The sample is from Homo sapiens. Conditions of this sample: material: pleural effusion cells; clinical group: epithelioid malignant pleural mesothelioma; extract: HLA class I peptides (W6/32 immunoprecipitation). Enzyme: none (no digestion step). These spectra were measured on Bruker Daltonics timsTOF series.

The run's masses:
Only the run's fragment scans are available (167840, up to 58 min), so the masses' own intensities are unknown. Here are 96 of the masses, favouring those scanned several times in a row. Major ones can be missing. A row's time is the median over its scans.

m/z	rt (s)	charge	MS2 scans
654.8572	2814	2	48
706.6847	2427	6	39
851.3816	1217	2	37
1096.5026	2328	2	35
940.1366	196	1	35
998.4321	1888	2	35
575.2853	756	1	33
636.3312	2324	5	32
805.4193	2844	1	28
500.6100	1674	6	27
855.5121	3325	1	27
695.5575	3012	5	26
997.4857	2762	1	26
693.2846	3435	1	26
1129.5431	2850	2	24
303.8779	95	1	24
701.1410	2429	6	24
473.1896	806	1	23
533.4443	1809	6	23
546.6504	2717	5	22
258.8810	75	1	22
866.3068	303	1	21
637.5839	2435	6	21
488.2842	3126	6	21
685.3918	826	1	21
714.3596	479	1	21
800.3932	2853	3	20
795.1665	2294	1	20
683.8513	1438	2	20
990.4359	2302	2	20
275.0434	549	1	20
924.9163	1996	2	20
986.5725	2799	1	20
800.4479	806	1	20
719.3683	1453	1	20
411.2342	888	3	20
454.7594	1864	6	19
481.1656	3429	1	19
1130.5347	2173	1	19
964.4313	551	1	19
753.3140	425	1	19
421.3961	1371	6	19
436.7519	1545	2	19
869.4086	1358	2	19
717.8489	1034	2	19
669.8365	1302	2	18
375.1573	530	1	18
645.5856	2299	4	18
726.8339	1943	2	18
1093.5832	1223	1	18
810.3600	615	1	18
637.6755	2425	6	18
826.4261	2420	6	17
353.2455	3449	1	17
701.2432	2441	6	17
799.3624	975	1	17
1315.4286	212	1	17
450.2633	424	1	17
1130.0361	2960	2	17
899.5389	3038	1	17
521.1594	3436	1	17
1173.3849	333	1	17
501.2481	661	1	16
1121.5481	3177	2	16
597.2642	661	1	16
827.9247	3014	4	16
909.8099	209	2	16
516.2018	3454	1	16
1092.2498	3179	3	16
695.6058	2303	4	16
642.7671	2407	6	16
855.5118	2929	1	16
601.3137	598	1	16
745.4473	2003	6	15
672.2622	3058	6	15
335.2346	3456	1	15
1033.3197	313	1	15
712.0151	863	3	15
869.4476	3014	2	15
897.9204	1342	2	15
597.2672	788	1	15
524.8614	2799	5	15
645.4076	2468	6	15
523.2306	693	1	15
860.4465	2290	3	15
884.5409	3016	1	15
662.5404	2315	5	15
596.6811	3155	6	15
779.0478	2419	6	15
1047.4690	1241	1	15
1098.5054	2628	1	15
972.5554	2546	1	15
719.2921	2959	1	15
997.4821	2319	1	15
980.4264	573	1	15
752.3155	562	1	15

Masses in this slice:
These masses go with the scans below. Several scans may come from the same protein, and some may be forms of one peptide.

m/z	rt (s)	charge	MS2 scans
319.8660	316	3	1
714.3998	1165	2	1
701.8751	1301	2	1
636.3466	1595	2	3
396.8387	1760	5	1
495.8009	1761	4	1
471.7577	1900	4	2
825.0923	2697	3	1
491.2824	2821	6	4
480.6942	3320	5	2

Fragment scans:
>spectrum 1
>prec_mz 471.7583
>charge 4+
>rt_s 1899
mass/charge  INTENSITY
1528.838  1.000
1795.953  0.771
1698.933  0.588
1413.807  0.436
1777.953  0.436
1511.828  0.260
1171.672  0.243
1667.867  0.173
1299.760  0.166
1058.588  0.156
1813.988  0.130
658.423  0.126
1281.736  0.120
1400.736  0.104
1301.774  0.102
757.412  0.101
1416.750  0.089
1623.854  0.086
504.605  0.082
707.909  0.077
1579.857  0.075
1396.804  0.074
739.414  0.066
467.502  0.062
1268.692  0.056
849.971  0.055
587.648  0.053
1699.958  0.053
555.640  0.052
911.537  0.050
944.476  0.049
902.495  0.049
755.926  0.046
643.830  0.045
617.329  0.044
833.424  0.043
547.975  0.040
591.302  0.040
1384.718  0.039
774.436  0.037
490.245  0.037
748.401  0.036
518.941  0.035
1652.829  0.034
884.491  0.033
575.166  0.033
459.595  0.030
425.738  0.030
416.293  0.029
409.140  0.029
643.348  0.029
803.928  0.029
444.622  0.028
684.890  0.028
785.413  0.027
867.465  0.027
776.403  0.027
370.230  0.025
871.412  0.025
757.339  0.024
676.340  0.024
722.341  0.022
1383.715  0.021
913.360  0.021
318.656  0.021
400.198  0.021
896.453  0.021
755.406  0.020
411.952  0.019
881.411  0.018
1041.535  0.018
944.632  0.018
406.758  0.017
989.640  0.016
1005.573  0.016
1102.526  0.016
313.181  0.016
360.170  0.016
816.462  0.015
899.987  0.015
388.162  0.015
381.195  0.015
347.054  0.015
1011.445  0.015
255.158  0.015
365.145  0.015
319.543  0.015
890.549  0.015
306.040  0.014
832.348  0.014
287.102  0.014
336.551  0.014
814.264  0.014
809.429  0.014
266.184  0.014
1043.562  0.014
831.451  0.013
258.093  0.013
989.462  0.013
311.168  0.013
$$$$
Leading candidate: ANGLDNKLREDLERLK
Estimated confidence: 99%
Runners-up: none found
From: Small ribosomal subunit protein uS13 (RPS18, P62269)
Interpreted peaks:
416.293 → y3
658.423 → y5
902.495 → y7
1058.588 → y8
1171.672 → y9
1299.760 → y10
1413.807 → y11
1528.838 → y12
547.975 → y13³⁺
1698.933 → y14
849.971 → y14²⁺
490.245 → b13³⁺
884.491 → y7-H2O
1281.736 → y10-H2O
1396.804 → y11-NH3
1511.828 → y12-NH3
755.926 → y12-H2O²⁺
1795.953 → y15-NH3
467.502 → parent-NH3⁴⁺
1699.958 → y14 iso1

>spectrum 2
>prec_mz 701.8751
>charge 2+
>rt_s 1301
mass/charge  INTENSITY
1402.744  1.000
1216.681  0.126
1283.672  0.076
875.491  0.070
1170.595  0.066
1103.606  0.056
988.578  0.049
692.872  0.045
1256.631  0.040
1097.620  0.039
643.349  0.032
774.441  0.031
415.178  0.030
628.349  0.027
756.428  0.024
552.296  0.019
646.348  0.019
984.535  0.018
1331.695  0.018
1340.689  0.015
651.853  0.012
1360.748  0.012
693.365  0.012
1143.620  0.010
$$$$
Leading candidate: ADIDLTKRAGELT
Estimated confidence: 99%
Runners-up: none found
From: Small ribosomal subunit protein uS13 (RPS18, P62269)
Interpreted peaks:
646.348 → y6
774.441 → y7
875.491 → y8
988.578 → y9
1103.606 → y10
552.296 → y10²⁺
1216.681 → y11
1331.695 → y12
415.178 → b4
984.535 → b9
1170.595 → b11
1283.672 → b12
628.349 → y6-H2O
756.428 → y7-H2O
692.872 → parent-H2O²⁺
693.365 → parent-NH3²⁺
1402.744 → parent

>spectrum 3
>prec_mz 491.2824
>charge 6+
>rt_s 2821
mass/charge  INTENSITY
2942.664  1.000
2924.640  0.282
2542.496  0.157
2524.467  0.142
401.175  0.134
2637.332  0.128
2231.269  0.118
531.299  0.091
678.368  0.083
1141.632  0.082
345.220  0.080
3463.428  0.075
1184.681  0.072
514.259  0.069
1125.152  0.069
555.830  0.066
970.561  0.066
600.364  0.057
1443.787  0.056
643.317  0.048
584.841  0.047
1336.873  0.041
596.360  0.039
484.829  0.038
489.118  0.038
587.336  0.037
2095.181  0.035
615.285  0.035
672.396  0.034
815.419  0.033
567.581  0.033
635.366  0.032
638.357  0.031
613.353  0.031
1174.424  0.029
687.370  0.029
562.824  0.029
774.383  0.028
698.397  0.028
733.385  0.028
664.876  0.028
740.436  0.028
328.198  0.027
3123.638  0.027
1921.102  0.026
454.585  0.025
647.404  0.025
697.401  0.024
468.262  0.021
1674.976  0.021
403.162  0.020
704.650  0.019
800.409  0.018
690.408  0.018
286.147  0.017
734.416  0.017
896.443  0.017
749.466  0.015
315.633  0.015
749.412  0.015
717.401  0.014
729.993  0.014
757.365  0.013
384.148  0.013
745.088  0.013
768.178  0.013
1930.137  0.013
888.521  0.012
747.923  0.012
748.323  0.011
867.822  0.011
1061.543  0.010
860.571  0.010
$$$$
Leading candidate: REDLERLKKIRAHRGLRHFWGLR
Estimated confidence: 90%
Runners-up: none found
From: Small ribosomal subunit protein uS13 (RPS18, P62269)
Interpreted peaks:
345.220 → y3
531.299 → y4
678.368 → y5
815.419 → y6
1141.632 → y9
2542.496 → y20
286.147 → b2
401.175 → b3
514.259 → b4
584.841 → b9²⁺
328.198 → y3-NH3
2524.467 → y20-H2O
384.148 → b3-NH3
2942.664 → parent

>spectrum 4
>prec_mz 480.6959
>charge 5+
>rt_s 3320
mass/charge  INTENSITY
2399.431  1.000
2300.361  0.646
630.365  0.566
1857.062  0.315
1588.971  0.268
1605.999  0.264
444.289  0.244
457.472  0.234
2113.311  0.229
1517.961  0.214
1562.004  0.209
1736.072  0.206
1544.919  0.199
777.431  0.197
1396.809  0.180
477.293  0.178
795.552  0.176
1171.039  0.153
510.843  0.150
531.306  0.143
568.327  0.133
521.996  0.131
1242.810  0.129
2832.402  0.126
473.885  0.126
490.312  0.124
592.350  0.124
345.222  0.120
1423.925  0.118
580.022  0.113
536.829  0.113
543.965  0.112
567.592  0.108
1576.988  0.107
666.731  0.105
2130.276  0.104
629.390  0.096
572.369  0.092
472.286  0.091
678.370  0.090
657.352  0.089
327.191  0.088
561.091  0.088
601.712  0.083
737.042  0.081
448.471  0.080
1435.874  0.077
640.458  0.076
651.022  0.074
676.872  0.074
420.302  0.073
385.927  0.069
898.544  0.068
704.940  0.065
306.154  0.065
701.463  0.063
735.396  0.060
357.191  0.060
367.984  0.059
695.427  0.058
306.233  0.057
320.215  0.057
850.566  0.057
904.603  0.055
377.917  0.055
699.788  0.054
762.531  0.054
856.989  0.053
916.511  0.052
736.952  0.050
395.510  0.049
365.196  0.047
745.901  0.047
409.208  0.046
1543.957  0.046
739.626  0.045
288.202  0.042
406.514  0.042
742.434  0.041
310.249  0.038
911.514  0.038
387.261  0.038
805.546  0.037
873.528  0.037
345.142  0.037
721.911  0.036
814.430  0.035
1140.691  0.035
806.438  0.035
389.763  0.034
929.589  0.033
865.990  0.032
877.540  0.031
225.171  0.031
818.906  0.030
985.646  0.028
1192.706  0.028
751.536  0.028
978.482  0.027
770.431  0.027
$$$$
Leading candidate: RLKKIRAHRGLRHFWGLRV
Estimated confidence: 90%
Runners-up: none found
From: Small ribosomal subunit protein uS13 (RPS18, P62269)
Interpreted peaks:
387.261 → y3
444.289 → y4
630.365 → y5
777.431 → y6
592.350 → y9²⁺
1396.809 → y11
2130.276 → y17
795.552 → b6
1857.062 → y15-NH3
2113.311 → y17-NH3
389.763 → b6-NH3²⁺
985.646 → b8-H2O
1605.999 → b13-NH3
477.293 → parent-NH3⁵⁺
2399.431 → parent
357.191 → internal WGL
365.196 → internal RAH

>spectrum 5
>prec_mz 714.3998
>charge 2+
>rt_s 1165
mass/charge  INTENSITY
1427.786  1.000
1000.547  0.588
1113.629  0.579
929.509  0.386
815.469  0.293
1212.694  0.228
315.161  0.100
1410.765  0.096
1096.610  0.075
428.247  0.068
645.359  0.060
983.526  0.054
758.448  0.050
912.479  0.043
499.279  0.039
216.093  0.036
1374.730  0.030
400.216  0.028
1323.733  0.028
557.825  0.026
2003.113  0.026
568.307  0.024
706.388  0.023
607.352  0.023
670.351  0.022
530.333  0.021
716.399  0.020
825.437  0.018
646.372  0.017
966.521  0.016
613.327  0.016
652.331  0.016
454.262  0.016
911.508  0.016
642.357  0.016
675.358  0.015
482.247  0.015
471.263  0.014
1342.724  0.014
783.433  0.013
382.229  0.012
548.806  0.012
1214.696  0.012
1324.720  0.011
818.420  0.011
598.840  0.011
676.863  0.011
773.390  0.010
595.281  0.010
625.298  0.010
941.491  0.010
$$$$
Leading candidate: SQVLANGLDNKLR
Estimated confidence: 99%
Runners-up: none found
From: Small ribosomal subunit protein uS13 (RPS18, P62269)
Interpreted peaks:
530.333 → y4
645.359 → y5
758.448 → y6
815.469 → y7
929.509 → y8
1000.547 → y9
1113.629 → y10
1212.694 → y11
216.093 → b2
315.161 → b3
428.247 → b4
499.279 → b5
613.327 → b6
670.351 → b7
783.433 → b8
911.508 → y8-H2O
912.479 → y8-NH3
983.526 → y9-NH3
1096.610 → y10-NH3
548.806 → y10-NH3²⁺
1323.733 → y12-NH3
652.331 → b7-H2O
642.357 → a7
1427.786 → parent
646.372 → y5 iso1
1324.720 → y12-NH3 iso1

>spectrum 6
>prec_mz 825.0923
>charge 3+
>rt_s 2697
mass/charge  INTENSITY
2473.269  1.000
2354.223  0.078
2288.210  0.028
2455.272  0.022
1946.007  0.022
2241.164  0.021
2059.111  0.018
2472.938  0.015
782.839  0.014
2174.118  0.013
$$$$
Against scan 2, the neutral mass is about 1070.52 Da heavier. Shifted by that mass: scan 2's b12 to 2354.223 (b21 here), y8 to 1946.007 (y17 here), y9 to 2059.111 (y18 here), y10 to 2174.118 (y19 here).
Leading candidate: ADIDLTKRAGELTEDEVERVIT
Estimated confidence: 60%
Runners-up: none found
From: Small ribosomal subunit protein uS13 (RPS18, P62269), if the peptide is right
Interpreted peaks:
1946.007 → y17
2059.111 → y18
2174.118 → y19
2241.164 → b20
2354.223 → b21
2473.269 → parent

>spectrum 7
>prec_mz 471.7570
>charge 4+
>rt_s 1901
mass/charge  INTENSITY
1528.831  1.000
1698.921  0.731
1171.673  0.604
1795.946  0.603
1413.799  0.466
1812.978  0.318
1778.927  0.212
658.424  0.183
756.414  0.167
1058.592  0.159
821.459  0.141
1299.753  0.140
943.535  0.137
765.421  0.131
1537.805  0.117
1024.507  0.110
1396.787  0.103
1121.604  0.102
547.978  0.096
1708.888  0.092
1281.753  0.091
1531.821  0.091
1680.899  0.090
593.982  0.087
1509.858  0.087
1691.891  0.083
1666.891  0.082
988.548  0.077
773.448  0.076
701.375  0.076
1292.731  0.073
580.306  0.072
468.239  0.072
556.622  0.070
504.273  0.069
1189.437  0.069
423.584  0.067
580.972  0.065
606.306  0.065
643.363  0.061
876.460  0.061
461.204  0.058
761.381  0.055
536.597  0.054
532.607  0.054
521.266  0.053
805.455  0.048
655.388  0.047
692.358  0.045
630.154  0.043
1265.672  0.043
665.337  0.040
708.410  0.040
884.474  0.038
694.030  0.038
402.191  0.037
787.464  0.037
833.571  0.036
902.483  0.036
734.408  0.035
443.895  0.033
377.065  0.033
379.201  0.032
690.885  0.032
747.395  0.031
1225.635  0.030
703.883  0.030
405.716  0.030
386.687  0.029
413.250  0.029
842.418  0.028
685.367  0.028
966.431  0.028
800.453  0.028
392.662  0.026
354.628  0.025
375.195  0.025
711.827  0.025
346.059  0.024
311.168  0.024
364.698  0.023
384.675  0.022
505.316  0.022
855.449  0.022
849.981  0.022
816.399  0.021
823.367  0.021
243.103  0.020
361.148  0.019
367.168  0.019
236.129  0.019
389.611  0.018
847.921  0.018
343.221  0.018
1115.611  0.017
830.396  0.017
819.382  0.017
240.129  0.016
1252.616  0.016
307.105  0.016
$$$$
The same precursor as scan 1 and at about the same time. Shared peaks include that scan's y8, y9, y10, y11, y12, y13³⁺, y14 and y14²⁺.
Leading candidate: ANGLDNKLREDLERLK
Estimated confidence: 99%
Runners-up: none found
From: Small ribosomal subunit protein uS13 (RPS18, P62269)
Interpreted peaks:
658.424 → y5
773.448 → y6
902.483 → y7
1058.592 → y8
1171.673 → y9
1299.753 → y10
1413.799 → y11
1528.831 → y12
821.459 → y13²⁺
547.978 → y13³⁺
1698.921 → y14
849.981 → y14²⁺
1812.978 → y15
243.103 → b3
756.414 → y6-NH3
884.474 → y7-H2O
1281.753 → y10-H2O
1396.787 → y11-NH3
1680.899 → y14-H2O
1795.946 → y15-NH3

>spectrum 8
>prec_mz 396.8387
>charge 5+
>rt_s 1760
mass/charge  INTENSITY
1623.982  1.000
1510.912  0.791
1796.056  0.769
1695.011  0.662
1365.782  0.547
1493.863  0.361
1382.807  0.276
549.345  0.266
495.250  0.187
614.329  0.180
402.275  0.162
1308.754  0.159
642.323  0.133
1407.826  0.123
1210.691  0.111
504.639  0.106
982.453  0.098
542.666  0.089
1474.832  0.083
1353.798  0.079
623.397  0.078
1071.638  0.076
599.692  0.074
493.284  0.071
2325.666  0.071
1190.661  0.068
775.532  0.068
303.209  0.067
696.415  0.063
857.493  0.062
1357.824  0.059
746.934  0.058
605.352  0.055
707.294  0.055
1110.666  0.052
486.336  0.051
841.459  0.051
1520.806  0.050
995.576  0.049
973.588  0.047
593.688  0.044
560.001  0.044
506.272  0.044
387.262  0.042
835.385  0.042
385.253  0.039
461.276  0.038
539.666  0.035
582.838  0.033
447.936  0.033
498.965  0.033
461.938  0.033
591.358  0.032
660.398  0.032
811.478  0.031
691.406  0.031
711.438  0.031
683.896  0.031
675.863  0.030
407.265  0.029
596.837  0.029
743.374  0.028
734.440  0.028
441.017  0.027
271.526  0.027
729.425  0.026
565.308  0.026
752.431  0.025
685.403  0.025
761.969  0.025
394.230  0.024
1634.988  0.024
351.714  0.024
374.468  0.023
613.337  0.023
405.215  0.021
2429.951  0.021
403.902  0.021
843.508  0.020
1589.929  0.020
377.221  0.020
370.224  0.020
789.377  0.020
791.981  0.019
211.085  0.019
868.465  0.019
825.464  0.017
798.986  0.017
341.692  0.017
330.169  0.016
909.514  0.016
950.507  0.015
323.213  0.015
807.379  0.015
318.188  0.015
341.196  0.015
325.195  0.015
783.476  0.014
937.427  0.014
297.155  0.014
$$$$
Leading candidate: AITAIKGVGRRYAHVVLR
Estimated confidence: 90%
Runners-up: none found
From: Small ribosomal subunit protein uS13 (RPS18, P62269)
Interpreted peaks:
387.262 → y3
486.336 → y4
623.397 → y5
857.493 → y7
1382.807 → y12
1510.912 → y13
1623.982 → y14
1695.011 → y15
1796.056 → y16
811.478 → b9
323.213 → b10³⁺
1357.824 → b13
498.965 → b14³⁺
605.352 → y10-NH3²⁺
1308.754 → y11-NH3
1365.782 → y12-NH3
1493.863 → y13-NH3
370.224 → internal GRR

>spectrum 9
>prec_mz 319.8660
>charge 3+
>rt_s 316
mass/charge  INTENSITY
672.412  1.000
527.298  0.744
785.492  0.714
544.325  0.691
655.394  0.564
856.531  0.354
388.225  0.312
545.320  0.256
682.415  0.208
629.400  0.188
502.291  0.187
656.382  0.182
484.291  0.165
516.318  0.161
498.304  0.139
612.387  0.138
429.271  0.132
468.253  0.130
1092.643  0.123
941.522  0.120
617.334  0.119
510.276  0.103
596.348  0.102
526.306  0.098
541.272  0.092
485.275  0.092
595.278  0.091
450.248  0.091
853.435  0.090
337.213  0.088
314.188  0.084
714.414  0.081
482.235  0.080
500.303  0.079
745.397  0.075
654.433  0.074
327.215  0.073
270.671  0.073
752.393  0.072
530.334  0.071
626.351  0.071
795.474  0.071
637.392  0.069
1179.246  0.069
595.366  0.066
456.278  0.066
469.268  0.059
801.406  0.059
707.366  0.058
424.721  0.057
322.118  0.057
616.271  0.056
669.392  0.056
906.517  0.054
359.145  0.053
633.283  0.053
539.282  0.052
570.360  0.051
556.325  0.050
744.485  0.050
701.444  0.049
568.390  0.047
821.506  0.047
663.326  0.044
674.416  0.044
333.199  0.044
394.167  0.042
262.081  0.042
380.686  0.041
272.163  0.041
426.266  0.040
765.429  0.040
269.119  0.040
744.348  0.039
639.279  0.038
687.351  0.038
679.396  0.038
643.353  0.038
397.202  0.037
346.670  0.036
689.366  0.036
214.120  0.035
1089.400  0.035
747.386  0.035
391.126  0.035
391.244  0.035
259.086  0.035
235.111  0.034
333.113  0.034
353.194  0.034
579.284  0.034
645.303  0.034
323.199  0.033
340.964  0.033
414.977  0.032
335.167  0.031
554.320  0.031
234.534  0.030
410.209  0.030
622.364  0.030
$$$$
Leading candidate: TAIKGVGRR
Estimated confidence: 85%
Runners-up: none found
From: Small ribosomal subunit protein uS13 (RPS18, P62269)
Interpreted peaks:
544.325 → y5
672.412 → y6
785.492 → y7
856.531 → y8
314.188 → b7²⁺
527.298 → y5-NH3
655.394 → y6-NH3
545.320 → y5 iso1

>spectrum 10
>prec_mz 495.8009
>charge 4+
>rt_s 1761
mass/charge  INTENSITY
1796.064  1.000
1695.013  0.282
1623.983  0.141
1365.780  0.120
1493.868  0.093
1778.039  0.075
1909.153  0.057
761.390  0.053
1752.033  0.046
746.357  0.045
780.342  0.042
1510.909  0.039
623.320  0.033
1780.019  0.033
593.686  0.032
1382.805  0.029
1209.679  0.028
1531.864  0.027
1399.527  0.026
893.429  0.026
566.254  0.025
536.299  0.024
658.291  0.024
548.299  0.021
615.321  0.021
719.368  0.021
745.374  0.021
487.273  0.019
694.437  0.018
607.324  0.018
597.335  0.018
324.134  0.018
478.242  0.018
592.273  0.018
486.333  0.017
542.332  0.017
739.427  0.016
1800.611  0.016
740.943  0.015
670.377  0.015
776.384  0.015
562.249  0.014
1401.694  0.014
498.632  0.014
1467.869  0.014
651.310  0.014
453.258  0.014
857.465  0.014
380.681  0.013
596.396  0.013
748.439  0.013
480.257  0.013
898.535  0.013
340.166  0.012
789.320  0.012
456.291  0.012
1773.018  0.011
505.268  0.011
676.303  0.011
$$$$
Same neutral mass as scan 8, at another charge and at about the same time. The peaks in common include that scan's y4, y12, y13, y14, y15 and y16.
Leading candidate: AITAIKGVGRRYAHVVLR
Estimated confidence: 99%
Runners-up: none found
From: Small ribosomal subunit protein uS13 (RPS18, P62269)
Interpreted peaks:
486.333 → y4
694.437 → y6
1382.805 → y12
1510.909 → y13
1623.983 → y14
1695.013 → y15
1796.064 → y16
898.535 → y16²⁺
1909.153 → y17
1209.679 → y10-NH3
1365.780 → y12-NH3
1493.868 → y13-NH3
1778.039 → y16-H2O
739.427 → b14-NH3²⁺

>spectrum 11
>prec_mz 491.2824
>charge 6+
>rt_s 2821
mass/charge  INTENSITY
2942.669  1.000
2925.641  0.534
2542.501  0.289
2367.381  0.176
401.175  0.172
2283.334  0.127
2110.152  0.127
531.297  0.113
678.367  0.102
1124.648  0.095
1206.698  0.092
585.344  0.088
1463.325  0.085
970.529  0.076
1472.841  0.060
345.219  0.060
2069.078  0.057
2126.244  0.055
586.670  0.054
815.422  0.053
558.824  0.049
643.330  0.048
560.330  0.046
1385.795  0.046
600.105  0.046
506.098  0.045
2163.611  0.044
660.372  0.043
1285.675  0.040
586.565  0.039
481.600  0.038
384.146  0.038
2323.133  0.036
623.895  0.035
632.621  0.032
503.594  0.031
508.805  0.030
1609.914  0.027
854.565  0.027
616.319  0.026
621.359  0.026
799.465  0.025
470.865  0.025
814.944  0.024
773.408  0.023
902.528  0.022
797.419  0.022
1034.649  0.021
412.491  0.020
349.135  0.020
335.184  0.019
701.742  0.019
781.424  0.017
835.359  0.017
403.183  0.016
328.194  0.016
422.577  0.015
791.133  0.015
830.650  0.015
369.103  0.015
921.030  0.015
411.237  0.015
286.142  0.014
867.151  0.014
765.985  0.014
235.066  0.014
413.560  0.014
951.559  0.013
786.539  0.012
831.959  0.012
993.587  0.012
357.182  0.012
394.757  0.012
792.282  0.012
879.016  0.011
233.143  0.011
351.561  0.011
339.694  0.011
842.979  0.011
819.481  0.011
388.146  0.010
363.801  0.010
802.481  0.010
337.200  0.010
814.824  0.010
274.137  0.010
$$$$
Same precursor as scan 3 and at about the same time. Shared peaks include scan 3's b2, b3, y3, y4, y5, y6 and y20.
Leading candidate: REDLERLKKIRAHRGLRHFWGLR
Estimated confidence: 90%
Runners-up: none found
From: Small ribosomal subunit protein uS13 (RPS18, P62269)
Interpreted peaks:
345.219 → y3
531.297 → y4
678.367 → y5
339.694 → y5²⁺
815.422 → y6
2542.501 → y20
286.142 → b2
401.175 → b3
1206.698 → b19²⁺
328.194 → y3-NH3
2283.334 → y18-NH3
384.146 → b3-NH3
814.944 → b13-NH3²⁺
921.030 → b15-H2O²⁺
1124.648 → b18-NH3²⁺
2942.669 → parent

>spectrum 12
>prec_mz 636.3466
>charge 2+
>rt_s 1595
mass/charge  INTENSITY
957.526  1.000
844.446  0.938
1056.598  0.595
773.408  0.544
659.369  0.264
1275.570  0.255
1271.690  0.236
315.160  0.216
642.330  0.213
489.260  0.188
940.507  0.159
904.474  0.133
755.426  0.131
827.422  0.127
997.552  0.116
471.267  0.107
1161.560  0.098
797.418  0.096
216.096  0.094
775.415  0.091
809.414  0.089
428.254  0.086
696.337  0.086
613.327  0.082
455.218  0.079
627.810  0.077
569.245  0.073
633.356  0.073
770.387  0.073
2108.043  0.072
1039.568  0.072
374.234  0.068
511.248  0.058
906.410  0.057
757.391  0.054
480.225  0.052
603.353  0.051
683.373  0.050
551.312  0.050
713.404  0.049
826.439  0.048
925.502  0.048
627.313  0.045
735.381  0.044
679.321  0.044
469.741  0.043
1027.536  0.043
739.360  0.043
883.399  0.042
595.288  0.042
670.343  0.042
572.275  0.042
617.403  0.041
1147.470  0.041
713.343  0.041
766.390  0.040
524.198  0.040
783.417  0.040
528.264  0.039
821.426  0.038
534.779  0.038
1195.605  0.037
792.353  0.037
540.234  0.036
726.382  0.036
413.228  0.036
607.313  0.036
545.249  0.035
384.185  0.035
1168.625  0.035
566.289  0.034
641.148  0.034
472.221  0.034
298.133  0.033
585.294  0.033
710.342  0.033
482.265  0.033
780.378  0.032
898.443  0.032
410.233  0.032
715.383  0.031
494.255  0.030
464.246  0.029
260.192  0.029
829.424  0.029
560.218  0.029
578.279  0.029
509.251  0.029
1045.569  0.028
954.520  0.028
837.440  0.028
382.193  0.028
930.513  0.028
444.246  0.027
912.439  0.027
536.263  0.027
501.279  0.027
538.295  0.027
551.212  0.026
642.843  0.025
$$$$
Relative to scan 5, the neutral mass is about 156.11 Da lighter. Recurring here: that scan's b2, b3, b4, b6, b7 and b8. Shifted by that mass: that scan's y4 to 374.234 (y3 here), y5 to 489.260 (y4 here), y7 to 659.369 (y6 here), y8 to 773.408 (y7 here), y9 to 844.446 (y8 here).
Leading candidate: SQVLANGLDNKL
Estimated confidence: 99%
Runners-up: none found
From: Small ribosomal subunit protein uS13 (RPS18, P62269)
Interpreted peaks:
260.192 → y2
374.234 → y3
489.260 → y4
659.369 → y6
773.408 → y7
844.446 → y8
957.526 → y9
1056.598 → y10
216.096 → b2
315.160 → b3
428.254 → b4
613.327 → b6
670.343 → b7
783.417 → b8
898.443 → b9
472.221 → y4-NH3
642.330 → y6-NH3
826.439 → y8-H2O
827.422 → y8-NH3
940.507 → y9-NH3
1039.568 → y10-NH3
298.133 → b3-NH3
410.233 → b4-H2O
482.265 → b5-NH3
766.390 → b8-NH3
755.426 → a8
1271.690 → parent

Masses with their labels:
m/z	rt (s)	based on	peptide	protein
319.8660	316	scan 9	TAIKGVGRR	RPS18
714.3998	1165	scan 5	SQVLANGLDNKLR	RPS18
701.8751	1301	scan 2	ADIDLTKRAGELT	RPS18
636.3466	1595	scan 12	SQVLANGLDNKL	RPS18
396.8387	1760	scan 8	AITAIKGVGRRYAHVVLR	RPS18
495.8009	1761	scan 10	AITAIKGVGRRYAHVVLR	RPS18
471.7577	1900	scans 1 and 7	ANGLDNKLREDLERLK	RPS18
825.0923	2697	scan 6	ADIDLTKRAGELTEDEVERVIT (uncertain)	RPS18, if the peptide is right
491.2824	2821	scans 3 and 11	REDLERLKKIRAHRGLRHFWGLR	RPS18
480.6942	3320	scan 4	RLKKIRAHRGLRHFWGLRV	RPS18

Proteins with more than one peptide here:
- Scans 1, 2, 3, 4, 5, 7, 8, 9, 10, 11 and 12: 8 peptides of Small ribosomal subunit protein uS13 (RPS18, P62269). These scans cover residues 29-46, 48-60 and 96-131 of its 152 residues. Scan 6 may belong here too.